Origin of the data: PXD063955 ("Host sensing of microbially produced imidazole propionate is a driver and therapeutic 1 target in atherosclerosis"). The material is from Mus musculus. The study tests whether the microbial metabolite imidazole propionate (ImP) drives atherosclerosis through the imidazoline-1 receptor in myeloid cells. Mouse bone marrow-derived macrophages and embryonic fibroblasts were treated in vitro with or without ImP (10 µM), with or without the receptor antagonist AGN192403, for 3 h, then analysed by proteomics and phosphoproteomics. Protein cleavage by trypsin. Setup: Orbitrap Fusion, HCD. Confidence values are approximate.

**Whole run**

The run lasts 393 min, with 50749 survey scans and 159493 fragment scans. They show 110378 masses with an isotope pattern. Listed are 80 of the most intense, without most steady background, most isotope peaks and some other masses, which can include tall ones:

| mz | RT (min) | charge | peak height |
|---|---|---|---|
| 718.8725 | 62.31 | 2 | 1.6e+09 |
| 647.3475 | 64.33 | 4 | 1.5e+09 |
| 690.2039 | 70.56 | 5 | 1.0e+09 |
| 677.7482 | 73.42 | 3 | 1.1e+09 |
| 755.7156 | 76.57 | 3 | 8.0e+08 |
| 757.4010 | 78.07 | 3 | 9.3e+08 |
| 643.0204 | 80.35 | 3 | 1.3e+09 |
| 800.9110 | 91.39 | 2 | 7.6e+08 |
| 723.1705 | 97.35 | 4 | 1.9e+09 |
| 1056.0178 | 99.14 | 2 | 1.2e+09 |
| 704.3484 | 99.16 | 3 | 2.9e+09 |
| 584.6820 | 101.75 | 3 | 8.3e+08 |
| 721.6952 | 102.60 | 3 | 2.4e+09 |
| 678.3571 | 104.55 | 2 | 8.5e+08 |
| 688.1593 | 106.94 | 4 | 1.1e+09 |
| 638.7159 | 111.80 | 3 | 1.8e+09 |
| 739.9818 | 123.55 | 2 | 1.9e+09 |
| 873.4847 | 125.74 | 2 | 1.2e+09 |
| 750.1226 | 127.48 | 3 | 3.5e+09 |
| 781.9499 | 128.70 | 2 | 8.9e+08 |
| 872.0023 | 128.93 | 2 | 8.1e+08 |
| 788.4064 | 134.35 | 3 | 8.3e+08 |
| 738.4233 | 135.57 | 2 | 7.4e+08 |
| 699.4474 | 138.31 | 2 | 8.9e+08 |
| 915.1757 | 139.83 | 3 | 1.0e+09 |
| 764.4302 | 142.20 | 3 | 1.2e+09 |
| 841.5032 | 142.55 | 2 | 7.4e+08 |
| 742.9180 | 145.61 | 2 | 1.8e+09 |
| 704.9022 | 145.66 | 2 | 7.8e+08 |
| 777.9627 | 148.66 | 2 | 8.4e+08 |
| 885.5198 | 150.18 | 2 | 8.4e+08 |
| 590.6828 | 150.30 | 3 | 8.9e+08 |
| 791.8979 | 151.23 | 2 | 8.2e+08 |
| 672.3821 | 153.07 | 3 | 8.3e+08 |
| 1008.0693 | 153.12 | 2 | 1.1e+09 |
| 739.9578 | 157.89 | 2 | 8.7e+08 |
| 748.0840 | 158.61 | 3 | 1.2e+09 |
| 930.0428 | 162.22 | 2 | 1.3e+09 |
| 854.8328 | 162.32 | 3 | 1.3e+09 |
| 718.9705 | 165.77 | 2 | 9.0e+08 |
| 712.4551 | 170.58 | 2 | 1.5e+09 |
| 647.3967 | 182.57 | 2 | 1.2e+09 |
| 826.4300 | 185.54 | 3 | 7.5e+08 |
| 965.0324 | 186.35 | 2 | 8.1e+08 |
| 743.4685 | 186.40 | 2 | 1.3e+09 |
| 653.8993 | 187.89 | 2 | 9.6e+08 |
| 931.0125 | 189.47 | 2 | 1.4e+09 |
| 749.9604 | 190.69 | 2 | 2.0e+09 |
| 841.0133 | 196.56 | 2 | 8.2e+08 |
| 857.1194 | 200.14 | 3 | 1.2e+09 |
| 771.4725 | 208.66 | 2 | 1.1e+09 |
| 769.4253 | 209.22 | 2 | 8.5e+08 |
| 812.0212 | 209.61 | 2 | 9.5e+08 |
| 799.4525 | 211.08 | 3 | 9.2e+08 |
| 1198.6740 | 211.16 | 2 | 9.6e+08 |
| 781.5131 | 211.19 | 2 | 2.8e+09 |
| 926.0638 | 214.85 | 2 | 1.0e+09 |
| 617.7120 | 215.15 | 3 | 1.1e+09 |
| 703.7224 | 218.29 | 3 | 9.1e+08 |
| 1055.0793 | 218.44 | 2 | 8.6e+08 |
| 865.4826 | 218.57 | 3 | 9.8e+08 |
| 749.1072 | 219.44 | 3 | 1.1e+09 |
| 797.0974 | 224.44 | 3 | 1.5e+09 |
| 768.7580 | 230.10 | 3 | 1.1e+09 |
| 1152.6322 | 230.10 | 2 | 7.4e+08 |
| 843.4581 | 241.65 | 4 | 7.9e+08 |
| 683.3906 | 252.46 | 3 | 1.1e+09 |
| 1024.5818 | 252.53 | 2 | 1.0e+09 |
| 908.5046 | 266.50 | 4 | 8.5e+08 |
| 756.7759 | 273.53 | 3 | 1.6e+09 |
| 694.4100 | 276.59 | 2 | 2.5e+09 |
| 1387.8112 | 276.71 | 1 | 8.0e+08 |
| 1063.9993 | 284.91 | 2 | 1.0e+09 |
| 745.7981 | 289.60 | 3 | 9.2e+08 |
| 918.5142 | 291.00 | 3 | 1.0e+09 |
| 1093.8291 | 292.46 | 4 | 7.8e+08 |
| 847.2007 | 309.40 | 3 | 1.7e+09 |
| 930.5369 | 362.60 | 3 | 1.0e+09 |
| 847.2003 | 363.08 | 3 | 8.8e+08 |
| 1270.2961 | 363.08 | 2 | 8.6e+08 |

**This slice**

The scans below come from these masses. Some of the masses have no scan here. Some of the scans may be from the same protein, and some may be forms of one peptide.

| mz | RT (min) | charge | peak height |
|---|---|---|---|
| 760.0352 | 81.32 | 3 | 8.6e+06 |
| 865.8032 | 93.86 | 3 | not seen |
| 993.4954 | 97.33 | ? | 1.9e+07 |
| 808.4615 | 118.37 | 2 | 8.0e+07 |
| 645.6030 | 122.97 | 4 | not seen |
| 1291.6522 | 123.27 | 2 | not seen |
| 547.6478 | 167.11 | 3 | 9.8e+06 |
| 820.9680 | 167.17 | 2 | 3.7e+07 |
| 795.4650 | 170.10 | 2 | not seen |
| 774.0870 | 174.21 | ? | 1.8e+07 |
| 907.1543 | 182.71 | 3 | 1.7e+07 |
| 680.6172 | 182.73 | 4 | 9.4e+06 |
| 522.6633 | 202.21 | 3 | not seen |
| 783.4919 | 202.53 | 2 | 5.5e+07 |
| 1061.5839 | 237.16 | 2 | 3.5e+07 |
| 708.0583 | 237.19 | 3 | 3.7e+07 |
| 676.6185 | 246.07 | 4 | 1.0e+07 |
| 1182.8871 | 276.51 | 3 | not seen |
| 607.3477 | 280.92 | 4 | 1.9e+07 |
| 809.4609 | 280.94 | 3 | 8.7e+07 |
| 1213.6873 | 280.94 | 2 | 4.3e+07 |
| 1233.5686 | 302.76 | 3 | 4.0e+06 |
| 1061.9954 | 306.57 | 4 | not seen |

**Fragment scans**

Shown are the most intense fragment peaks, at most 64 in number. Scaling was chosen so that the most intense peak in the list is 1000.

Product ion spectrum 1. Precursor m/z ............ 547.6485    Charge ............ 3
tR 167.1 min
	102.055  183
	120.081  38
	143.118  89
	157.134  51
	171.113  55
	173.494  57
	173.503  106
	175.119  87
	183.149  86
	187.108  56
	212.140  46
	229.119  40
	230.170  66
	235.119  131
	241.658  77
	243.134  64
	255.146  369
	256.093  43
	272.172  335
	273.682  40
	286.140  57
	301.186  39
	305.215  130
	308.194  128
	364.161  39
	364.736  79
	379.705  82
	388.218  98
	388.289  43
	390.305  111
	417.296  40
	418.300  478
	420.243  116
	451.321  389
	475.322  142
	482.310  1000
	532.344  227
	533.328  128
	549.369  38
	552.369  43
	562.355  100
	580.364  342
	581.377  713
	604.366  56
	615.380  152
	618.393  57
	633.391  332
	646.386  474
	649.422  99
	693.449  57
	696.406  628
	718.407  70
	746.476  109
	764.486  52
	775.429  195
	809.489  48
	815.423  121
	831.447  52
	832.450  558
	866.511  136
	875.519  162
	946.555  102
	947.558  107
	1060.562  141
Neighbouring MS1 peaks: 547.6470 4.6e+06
Putative peptide: [+304.2071]-IGGNEGIDVPIPR
Confidence in the match: 0.99
Ion assignments: y4 482.310, y5 581.377, y6 696.406, b6 832.450, b1 418.300, b4 646.386, y2-17 255.146, y2 272.172, b3 532.344, b5 775.429, immonium E 102.055, b2 475.322, b8 1060.562, y8 866.511, tag ion 305.215, b6-17 815.423, a1 390.305, int(GI-28) 143.118, y1 175.119, y4^2 241.658, a4 618.393, int(GID) 286.140, int(GI) 171.113, y7 809.489, int(ID) 229.119
Looks chimeric with: [+304.2071]-LQSLEAIEK[+304.2071]/3 at m/z 547.00, with y1 451.321, y2 580.364, b3 633.391, y3 693.449, b4 746.476, y4 764.486, b5 875.519, b6 946.555

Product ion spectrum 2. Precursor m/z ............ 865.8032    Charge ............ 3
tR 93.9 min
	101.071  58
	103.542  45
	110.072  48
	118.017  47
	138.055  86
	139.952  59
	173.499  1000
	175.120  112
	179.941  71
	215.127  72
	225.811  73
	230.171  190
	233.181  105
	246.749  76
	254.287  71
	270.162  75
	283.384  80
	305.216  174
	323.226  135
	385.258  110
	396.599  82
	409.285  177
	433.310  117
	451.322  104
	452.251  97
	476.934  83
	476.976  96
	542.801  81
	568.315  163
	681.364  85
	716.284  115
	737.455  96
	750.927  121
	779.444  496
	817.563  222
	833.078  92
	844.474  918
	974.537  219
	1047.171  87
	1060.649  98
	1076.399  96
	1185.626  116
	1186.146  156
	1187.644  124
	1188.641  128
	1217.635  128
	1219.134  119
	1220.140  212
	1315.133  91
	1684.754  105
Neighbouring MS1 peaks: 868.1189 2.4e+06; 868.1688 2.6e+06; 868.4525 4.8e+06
Putative peptide: [+304.2071]-M[+15.9949]VMIQDGPQNTGADK[+304.2071]PLR
Confidence in the match: 0.85
Ion assignments: prec-64^3 844.474, y12^2 779.444, y4 817.563, b6-64 974.537, y4^2 409.285, tag ion 305.216, y11^2 750.927, y1 175.120, y3 385.258, y7 1060.649, b1 452.251, immonium Q 101.071

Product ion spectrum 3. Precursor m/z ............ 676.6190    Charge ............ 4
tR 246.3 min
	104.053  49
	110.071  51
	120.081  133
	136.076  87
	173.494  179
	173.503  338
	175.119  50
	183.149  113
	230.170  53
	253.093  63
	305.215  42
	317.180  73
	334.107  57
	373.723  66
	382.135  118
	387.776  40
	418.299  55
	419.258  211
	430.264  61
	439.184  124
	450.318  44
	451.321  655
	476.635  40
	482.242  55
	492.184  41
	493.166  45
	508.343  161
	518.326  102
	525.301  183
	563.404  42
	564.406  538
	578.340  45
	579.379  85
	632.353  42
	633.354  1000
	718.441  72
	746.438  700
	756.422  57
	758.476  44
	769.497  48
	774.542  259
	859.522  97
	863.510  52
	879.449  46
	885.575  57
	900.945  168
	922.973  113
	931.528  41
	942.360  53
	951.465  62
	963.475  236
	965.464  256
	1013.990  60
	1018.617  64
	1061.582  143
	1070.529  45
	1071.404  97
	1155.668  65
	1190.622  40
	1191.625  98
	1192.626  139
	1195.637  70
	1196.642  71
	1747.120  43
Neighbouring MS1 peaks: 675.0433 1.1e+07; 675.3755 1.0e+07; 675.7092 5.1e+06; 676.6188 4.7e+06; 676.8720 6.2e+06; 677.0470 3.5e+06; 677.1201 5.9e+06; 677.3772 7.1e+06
Putative peptide: [+304.2071]-NVDLLSDMVQEHDEPILK[+304.2071]
Confidence in the match: 0.99
Ion assignments: b3 633.354, b4 746.438, y1 451.321, y2 564.406, y4 774.542, b14^2 965.464, b1 419.258, b13^2 900.945, b7 1061.582, b8 1192.626, int(EHD) 382.135, y13^2 922.973, b2 518.326, b5 859.522, a4 718.441, y7 1155.668, y6 1018.617, int(HD) 253.093, b15^2 1013.990, y10^2 756.422, y5-18 885.575, int(SDM) 334.107, immonium H 110.071, immonium M 104.053, b16^2 1070.529, y7^2 578.340, tag ion 305.215, y4^2 387.776

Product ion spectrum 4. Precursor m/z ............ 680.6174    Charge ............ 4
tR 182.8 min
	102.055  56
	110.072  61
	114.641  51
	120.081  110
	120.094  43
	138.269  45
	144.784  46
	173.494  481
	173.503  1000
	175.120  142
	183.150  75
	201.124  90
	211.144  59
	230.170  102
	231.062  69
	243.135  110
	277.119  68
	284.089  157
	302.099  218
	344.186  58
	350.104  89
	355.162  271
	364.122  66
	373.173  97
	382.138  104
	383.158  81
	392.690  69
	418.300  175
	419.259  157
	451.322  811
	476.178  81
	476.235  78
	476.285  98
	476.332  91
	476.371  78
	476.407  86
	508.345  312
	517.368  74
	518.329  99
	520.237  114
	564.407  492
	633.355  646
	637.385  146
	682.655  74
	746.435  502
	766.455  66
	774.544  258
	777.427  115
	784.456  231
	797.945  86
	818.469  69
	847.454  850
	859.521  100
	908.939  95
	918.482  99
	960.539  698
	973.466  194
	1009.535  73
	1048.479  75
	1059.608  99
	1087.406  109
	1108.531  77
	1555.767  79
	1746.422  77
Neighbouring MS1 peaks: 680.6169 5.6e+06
Relative to scan 3, this peptide measures about 15.99 Da heavier. Shared peaks include scan 3's b1, b2, b3, b4, b5, y1, y2 and y4. Moved by the same mass, divided by the ion's charge: that scan's b13^2 to 908.939, b14^2 to 973.466.
Putative peptide: [+304.2071]-NVDLLSDM[+15.9949]VQEHDEPILK[+304.2071]
Confidence in the match: 0.99
Ion assignments: y1 451.322, b3 633.355, b4 746.435, y2 564.407, y4 774.544, b14^2 973.466, b1 419.259, int(EHD) 382.138, b5 859.521, b2 518.329, b13^2 908.939, int(SDM[+15.9949]) 350.104, immonium H 110.072, immonium E 102.055

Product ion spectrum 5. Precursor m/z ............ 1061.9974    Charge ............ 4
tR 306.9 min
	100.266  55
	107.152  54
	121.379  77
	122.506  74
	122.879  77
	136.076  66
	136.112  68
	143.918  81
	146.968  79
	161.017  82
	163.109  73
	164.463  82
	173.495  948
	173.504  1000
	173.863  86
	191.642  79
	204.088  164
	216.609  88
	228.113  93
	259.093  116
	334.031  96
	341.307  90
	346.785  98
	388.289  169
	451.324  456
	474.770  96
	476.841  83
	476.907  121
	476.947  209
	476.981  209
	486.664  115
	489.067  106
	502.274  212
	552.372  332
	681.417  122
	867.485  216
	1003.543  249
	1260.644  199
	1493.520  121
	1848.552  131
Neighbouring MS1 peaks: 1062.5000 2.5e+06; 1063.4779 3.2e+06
Putative peptide: [+42.0106]-ADIDNK[+304.2071]EQSELDQDLEDVEEVEEEETGEETK[+304.2071]
Confidence in the match: 0.60
Ion assignments: y1 451.324, y2 552.372, b6 1003.543, y5 867.485, b6^2 502.274, b8 1260.644, y3 681.417

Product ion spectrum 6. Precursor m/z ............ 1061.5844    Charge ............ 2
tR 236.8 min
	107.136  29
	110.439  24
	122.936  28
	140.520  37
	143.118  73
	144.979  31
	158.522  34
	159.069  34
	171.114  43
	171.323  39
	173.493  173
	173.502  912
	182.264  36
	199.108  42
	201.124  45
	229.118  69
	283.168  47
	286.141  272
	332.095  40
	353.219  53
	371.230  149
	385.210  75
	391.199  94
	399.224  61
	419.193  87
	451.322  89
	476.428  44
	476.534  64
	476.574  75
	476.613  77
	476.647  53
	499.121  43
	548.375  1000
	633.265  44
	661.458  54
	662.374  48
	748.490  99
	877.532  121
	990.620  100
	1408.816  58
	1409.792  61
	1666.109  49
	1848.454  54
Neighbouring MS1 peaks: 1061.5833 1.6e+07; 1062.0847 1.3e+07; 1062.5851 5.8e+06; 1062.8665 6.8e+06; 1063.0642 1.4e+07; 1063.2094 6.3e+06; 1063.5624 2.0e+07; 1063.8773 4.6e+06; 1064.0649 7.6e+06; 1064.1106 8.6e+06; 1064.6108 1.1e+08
Putative peptide: LDGLVDTPTGYIESLPK[+304.2071]
Confidence in the match: 0.99
Ion assignments: y2 548.375, b3 286.141, a4 371.230, y5 877.532, y6 990.620, y4 748.490, y1 451.322, int(PTGY) 419.193, int(DGLV) 385.210, int(GL-28) 143.118, b2 229.118, b4 399.224, y10 1408.816, y3 661.458, a2 201.124, int(GL) 171.114, int(TP) 199.108

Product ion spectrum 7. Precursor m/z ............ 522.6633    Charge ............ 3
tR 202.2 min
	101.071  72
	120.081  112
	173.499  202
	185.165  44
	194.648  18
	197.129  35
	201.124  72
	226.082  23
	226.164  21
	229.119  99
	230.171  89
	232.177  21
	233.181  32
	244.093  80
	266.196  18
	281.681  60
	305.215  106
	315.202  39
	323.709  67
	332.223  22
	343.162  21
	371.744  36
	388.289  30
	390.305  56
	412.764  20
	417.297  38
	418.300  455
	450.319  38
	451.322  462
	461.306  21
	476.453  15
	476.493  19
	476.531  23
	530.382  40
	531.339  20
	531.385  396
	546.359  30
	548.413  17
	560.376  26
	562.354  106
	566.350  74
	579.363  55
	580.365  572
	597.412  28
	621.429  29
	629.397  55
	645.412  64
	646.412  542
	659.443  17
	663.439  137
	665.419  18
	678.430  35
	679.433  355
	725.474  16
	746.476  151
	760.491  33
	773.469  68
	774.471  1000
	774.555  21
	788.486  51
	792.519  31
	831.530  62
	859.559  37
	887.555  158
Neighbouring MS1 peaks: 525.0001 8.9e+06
Putative peptide: [+304.2071]-LLDQIVEK[+304.2071]
Confidence in the match: 0.99
Ion assignments: b4 774.471, y2 580.365, b3 646.412, y1 451.322, b1 418.300, b2 531.385, y3 679.433, b5 887.555, a4 746.476, y2-18 562.354, tag ion 305.215, int(LD) 229.119, int(DQ) 244.093, int(LD-28) 201.124, immonium Q 101.071, y2-18^2 281.681, a1 390.305, a5 859.559, y4 792.519, y1^2 226.164

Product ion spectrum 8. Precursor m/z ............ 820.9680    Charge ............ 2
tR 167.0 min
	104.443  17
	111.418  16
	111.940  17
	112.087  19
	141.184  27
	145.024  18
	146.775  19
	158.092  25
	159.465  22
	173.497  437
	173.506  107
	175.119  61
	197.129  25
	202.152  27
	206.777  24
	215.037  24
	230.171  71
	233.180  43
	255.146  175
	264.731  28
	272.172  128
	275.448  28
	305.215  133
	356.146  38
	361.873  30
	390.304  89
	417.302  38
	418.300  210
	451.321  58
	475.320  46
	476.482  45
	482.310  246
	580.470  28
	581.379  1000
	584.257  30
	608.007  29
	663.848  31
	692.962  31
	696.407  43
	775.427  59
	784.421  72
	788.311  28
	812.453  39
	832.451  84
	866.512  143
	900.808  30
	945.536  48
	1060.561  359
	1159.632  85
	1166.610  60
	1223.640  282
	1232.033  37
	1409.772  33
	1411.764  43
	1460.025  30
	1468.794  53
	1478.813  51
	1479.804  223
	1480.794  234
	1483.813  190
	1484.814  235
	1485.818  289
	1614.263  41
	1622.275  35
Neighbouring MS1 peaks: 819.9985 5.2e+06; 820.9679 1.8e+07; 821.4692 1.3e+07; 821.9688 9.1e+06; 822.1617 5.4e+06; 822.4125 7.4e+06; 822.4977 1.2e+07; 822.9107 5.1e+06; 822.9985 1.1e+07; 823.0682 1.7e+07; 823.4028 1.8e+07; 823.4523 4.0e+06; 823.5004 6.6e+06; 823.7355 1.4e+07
The same neutral mass as scan 1, in a different charge state and at about the same time. Shared peaks include that scan's b6, b8, y1, y2, y4, y5, y6 and y8.
Putative peptide: [+304.2071]-IGGNEGIDVPIPR
Confidence in the match: 0.99
Ion assignments: y5 581.379, b8 1060.561, y12 1223.640, y4 482.310, b1 418.300, y2-17 255.146, y8 866.512, tag ion 305.215, y2 272.172, a1 390.304, b9 1159.632, b6 832.451, y1 175.119, y11 1166.610, b5 775.427, b7 945.536, b2 475.320, y6 696.407, prec-17^2 812.453, y1-17 158.092, int(VP) 197.129, immonium R-17 112.087

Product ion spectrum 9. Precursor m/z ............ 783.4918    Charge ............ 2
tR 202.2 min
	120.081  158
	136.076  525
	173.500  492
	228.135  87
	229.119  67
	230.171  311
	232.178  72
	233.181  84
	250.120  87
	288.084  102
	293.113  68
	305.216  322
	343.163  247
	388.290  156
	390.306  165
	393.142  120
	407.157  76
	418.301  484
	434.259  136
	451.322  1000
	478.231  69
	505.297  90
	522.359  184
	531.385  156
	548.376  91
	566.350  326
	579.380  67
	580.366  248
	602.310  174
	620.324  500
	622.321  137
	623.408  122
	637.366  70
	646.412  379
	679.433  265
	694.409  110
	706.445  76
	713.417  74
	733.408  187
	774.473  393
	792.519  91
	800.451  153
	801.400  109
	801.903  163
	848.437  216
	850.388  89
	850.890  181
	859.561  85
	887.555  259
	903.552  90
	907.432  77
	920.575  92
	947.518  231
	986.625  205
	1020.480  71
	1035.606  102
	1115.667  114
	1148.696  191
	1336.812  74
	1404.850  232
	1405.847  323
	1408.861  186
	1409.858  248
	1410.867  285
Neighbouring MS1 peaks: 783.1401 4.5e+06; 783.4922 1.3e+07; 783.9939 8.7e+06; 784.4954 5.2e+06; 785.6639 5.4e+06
Same neutral mass as scan 7, at another charge and at about the same time. Shared peaks include that scan's b2, b3, b4, b5, y1, y2, y3 and y4.
Putative peptide: [+304.2071]-LLDQIVEK[+304.2071]
Confidence in the match: 0.99
Ion assignments: y1 451.322, b1 418.301, b4 774.473, b3 646.412, tag ion 305.216, y3 679.433, b5 887.555, y2 580.366, b6 986.625, y7 1148.696, a1 390.306, b2 531.385, b7 1115.667, y6 1035.606, y5 920.575, y4 792.519, y5-17 903.552, a5 859.561

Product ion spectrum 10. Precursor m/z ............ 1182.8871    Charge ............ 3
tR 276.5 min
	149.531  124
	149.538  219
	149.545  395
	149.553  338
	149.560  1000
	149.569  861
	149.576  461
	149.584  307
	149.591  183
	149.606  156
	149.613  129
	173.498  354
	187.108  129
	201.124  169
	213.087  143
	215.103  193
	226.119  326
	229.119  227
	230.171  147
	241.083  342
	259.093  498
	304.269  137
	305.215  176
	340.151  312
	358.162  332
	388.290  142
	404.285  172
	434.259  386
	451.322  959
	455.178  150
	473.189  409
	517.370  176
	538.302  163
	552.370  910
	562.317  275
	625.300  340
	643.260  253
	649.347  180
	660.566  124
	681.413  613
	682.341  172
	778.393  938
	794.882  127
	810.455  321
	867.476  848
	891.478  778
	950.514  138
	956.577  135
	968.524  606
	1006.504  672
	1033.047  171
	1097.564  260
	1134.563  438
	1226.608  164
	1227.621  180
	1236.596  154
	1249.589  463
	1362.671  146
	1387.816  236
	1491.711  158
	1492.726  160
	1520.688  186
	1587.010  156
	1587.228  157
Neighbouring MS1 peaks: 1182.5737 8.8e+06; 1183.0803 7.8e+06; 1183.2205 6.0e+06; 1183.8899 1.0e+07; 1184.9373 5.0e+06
Putative peptide: [+304.2071]-EQSELDQDLEDVEEVEEEETGEETK[+304.2071]
Confidence in the match: 0.99
Ion assignments: y1 451.322, b4 778.393, y2 552.370, y5 867.476, b5 891.478, b6 1006.504, y3 681.413, y6 968.524, int(EE) 259.093, b8 1249.589, b7 1134.563, int(DLED) 473.189, b1 434.259, int(EE-18) 241.083, int(ELD) 358.162, y4 810.455, int(ELD-18) 340.151, b2 562.317, y7 1097.564, int(LD) 229.119, int(DV) 215.103, y8 isotope 1227.621, b3 649.347, tag ion 305.215, int(LD-28) 201.124, y8 1226.608, b10 isotope 1492.726, b10 1491.711, b9 1362.671, y6-18 950.514, int(DV-28) 187.108

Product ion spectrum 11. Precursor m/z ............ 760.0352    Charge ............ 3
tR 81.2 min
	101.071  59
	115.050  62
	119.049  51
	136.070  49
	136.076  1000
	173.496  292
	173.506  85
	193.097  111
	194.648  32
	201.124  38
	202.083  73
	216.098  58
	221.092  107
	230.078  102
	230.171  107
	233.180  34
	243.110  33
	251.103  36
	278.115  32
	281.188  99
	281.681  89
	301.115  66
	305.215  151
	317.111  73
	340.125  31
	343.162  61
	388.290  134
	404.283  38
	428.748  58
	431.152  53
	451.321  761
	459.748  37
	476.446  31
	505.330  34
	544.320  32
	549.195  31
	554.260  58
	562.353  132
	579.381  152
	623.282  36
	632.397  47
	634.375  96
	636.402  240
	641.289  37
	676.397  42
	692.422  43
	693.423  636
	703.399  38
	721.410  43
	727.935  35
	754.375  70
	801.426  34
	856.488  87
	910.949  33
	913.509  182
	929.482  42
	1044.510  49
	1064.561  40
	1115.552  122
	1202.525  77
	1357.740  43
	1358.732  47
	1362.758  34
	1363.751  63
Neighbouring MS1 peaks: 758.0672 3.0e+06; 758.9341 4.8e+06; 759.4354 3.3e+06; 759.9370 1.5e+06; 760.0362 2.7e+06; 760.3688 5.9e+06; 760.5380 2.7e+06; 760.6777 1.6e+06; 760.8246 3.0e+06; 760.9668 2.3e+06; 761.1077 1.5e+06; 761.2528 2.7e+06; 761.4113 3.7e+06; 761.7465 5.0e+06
Putative peptide: IGGDAGTSLNSNDYGYGGQK[+304.2071]
Confidence in the match: 0.90
Ion assignments: immonium Y 136.076, y1 451.321, y4 693.423, y3 636.402, y6 913.509, y2 579.381, tag ion 305.215, y2-17 562.353, int(YG-28) 193.097, int(YG) 221.092, int(ND) 230.078, y2-17^2 281.681, y5 856.488, b13 1202.525, int(NS) 202.083, int(SND) 317.111, b9-18 754.375, int(GGDA) 301.115, int(GG) 115.050, b4 343.162, immonium Q 101.071, y5^2 428.748, b7-18 554.260, int(NSND) 431.152, y4-17 676.397, int(SL) 201.124, b8-18 641.289, int(GGQ) 243.110, int(GYG) 278.115

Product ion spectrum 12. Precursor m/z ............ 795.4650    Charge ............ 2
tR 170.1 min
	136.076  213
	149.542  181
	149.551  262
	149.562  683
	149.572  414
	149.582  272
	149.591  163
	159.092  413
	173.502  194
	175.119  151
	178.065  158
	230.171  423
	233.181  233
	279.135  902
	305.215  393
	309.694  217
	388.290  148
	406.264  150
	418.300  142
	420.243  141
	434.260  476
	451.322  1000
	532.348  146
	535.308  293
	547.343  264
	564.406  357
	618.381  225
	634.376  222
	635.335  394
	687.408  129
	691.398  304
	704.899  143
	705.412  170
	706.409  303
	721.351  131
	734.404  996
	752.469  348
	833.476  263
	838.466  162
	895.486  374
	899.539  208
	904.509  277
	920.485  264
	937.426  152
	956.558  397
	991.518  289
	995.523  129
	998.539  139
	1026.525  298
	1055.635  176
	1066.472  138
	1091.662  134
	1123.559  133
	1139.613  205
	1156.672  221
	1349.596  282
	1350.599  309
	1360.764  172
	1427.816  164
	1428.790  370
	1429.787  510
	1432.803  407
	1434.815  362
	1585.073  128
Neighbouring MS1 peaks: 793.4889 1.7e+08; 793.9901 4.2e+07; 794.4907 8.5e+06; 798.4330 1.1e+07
Putative peptide: [+304.2071]-ETVGFGMLK[+304.2071]
Confidence in the match: 0.99
Ion assignments: y1 451.322, b1 434.260, y6 956.558, tag ion 305.215, b6 895.486, y2 564.406, y4 752.469, b4 691.398, b7 1026.525, b2 535.308, b3 634.376, y8 1156.672, y5 899.539, b8 1139.613, y7 1055.635, b5 838.466, a1 406.264, a7 998.539

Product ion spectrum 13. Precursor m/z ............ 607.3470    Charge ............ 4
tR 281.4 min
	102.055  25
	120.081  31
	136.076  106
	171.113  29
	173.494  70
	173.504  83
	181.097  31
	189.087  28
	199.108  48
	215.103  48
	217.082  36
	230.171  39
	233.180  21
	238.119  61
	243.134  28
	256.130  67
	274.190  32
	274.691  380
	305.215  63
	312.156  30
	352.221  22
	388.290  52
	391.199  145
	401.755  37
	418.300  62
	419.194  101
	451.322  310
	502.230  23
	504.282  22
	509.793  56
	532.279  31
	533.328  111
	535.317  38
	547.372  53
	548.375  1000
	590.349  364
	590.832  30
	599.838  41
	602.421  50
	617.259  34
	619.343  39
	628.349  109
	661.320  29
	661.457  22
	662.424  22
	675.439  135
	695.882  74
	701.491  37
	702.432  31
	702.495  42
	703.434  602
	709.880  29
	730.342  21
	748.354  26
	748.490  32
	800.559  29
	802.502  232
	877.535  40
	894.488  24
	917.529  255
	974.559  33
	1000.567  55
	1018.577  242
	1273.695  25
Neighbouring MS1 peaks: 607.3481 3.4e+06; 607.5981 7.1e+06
Relative to scan 6, the neutral mass is about 304.20 Da heavier. Recurring here: that scan's y1, y2, y3, y4 and y5. Moved by the same mass: scan 6's b2 to 533.328, b3 to 590.349, b4 to 703.434.
Putative peptide: [+304.2071]-LDGLVDTPTGYIESLPK[+304.2071]
Confidence in the match: 0.99
Ion assignments: y2 548.375, b4 703.434, y2^2 274.691, b3 590.349, y1 451.322, b6 917.529, b7 1018.577, b5 802.502, a4 675.439, b2 533.328, immonium Y 136.076, int(PTGY) 419.194, int(PTG) 256.130, tag ion 305.215, b1 418.300, int(PTG-18) 238.119, b7-18 1000.567, int(TP) 199.108, int(VD) 215.103, y5 877.535, int(DT) 217.082, y4 748.490, int(TP-18) 181.097, int(PTGYI) 532.279, int(GL) 171.113, int(PTGYIE) 661.320, int(DT-28) 189.087, int(IE) 243.134, immonium E 102.055, b10 1273.695, y3 661.457

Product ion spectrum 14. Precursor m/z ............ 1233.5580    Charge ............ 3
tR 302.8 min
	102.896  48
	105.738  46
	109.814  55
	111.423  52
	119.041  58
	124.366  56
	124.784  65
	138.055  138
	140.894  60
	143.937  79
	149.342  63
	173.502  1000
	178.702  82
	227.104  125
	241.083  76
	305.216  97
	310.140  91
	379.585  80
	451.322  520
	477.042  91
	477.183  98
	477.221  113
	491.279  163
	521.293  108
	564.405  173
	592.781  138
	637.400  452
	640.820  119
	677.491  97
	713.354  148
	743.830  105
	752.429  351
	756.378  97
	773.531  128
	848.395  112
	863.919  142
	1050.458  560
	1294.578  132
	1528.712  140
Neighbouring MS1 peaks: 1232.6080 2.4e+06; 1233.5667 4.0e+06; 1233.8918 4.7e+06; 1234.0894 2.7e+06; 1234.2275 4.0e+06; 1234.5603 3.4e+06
Putative peptide: [+304.2071]-SEPDDSDPFSFDGPEIMGC[+57.0215]TGC[+57.0215]QIDWK[+304.2071]
Confidence in the match: 0.90
Ion assignments: b7 1050.458, y1 451.322, y2 637.400, y3 752.429, y10 1528.712, b9 1294.578, b5 848.395, b2 521.293, tag ion 305.216

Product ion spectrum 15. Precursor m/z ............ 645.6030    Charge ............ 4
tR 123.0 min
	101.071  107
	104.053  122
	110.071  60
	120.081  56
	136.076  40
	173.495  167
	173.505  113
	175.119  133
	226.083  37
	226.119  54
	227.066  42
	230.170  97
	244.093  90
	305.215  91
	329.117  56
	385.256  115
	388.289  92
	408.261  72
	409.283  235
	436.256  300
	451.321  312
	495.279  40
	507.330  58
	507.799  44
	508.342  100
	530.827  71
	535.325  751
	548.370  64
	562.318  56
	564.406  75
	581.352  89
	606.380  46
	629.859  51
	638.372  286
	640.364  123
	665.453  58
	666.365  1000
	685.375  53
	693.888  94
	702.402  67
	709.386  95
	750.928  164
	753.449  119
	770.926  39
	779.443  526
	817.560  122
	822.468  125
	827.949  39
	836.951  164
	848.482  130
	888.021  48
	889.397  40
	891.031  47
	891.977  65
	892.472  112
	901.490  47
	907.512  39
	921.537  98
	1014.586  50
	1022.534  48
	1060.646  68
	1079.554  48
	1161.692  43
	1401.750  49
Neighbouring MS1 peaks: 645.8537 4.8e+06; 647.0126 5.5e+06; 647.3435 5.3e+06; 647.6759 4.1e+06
Compared with scan 2, this peptide measures about 16.00 Da lighter. Shared peaks include that scan's y1, y3, y4, y4^2, y7 and y11^2. Shifted by that mass: that scan's b1 to 436.256.
Putative peptide: [+304.2071]-MVMIQDGPQNTGADK[+304.2071]PLR
Confidence in the match: 0.99
Ion assignments: b3 666.365, b2 535.325, b4 779.443, b1 436.256, y9^2 638.372, y4^2 409.283, y13^2 836.951, y11^2 750.928, y1 175.119, y4 817.560, immonium M 104.053, y3 385.256, y14-17^2 892.472, immonium Q 101.071, y10-17^2 693.888, tag ion 305.215, int(QD) 244.093, y8^2 581.352, a1 408.261, y7^2 530.827, y7 1060.646, y10^2 702.402, y14-18^2 891.977, a2 507.330, int(PQ) 226.119, y9-17^2 629.859, b7 1079.554, b6 1022.534, y8 1161.692, b5 907.512, y12-17^2 770.926, y13-18^2 827.949

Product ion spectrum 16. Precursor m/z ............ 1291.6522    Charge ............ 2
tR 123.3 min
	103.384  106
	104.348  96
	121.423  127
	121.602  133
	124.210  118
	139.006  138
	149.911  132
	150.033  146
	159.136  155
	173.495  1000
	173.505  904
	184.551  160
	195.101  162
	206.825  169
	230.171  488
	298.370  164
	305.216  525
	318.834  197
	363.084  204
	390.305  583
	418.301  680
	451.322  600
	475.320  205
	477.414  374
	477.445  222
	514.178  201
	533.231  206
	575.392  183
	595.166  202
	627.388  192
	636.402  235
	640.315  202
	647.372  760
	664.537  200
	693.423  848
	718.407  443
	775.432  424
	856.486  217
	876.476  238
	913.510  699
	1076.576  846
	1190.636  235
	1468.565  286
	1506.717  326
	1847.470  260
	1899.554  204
Compared with scan 11, this peptide measures about 304.21 Da heavier. Recurring here: that scan's y1, y3, y4, y5 and y6. Shifted by that mass: scan 11's b4 to 647.372.
Putative peptide: [+304.2071]-IGGDAGTSLNSNDYGYGGQK[+304.2071]
Confidence in the match: 0.99
Ion assignments: y4 693.423, b4 647.372, y6 913.510, b1 418.301, y1 451.322, a1 390.305, tag ion 305.216, b5 718.407, b6 775.432, b7 876.476, b10 1190.636, y3 636.402, y5 856.486, b2 475.320

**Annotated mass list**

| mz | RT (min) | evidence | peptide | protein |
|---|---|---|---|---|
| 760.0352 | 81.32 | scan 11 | IGGDAGTSLNSNDYGYGGQK[+304.2071] | Fubp1 |
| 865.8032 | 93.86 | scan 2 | [+304.2071]-M[+15.9949]VMIQDGPQNTGADK[+304.2071]PLR | Fubp1 |
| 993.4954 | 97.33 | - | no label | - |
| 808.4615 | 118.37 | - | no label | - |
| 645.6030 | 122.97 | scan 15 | [+304.2071]-MVMIQDGPQNTGADK[+304.2071]PLR | Fubp1 |
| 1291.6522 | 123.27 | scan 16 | [+304.2071]-IGGDAGTSLNSNDYGYGGQK[+304.2071] | Fubp1 |
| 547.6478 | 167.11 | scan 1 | [+304.2071]-IGGNEGIDVPIPR | Fubp1 |
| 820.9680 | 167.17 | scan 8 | [+304.2071]-IGGNEGIDVPIPR | Fubp1 |
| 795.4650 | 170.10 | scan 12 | [+304.2071]-ETVGFGMLK[+304.2071] | Lamtor2 |
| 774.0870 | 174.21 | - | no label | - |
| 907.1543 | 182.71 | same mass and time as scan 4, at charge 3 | [+304.2071]-NVDLLSDM[+15.9949]VQEHDEPILK[+304.2071] | Nap1l1 |
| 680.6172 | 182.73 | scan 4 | [+304.2071]-NVDLLSDM[+15.9949]VQEHDEPILK[+304.2071] | Nap1l1 |
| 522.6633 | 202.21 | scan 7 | [+304.2071]-LLDQIVEK[+304.2071] | Fubp1 |
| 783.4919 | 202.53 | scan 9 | [+304.2071]-LLDQIVEK[+304.2071] | Fubp1 |
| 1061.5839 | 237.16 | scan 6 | LDGLVDTPTGYIESLPK[+304.2071] | Nap1l1 |
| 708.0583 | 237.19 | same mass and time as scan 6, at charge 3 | LDGLVDTPTGYIESLPK[+304.2071] | Nap1l1 |
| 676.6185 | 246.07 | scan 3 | [+304.2071]-NVDLLSDMVQEHDEPILK[+304.2071] | Nap1l1 |
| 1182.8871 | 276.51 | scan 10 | [+304.2071]-EQSELDQDLEDVEEVEEEETGEETK[+304.2071] | Nap1l1 |
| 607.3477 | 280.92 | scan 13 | [+304.2071]-LDGLVDTPTGYIESLPK[+304.2071] | Nap1l1 |
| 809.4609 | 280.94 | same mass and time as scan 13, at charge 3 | [+304.2071]-LDGLVDTPTGYIESLPK[+304.2071] | Nap1l1 |
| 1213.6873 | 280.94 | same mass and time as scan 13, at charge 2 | [+304.2071]-LDGLVDTPTGYIESLPK[+304.2071] | Nap1l1 |
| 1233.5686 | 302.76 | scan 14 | [+304.2071]-SEPDDSDPFSFDGPEIMGC[+57.0215]TGC[+57.0215]QIDWK[+304.2071] | Nap1l1 |
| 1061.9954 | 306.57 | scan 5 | [+42.0106]-ADIDNK[+304.2071]EQSELDQDLEDVEEVEEEETGEETK[+304.2071] (uncertain) | Nap1l1, if the peptide is right |

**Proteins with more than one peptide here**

- Scans 1, 2, 7, 8, 9, 11, 15 and 16: 4 peptides of Far upstream element-binding protein 1 (Fubp1, Q91WJ8). These scans cover residues 41-60, 159-166, 215-232 and 268-280 of its 651 residues.
- Scans 3, 4, 6, 10, 13 and 14: 4 peptides of Nucleosome assembly protein 1-like 1 (Nap1l1, P28656). These scans cover residues 8-32, 56-72, 177-194 and 237-263 of its 391 residues. Scan 5 may belong here too.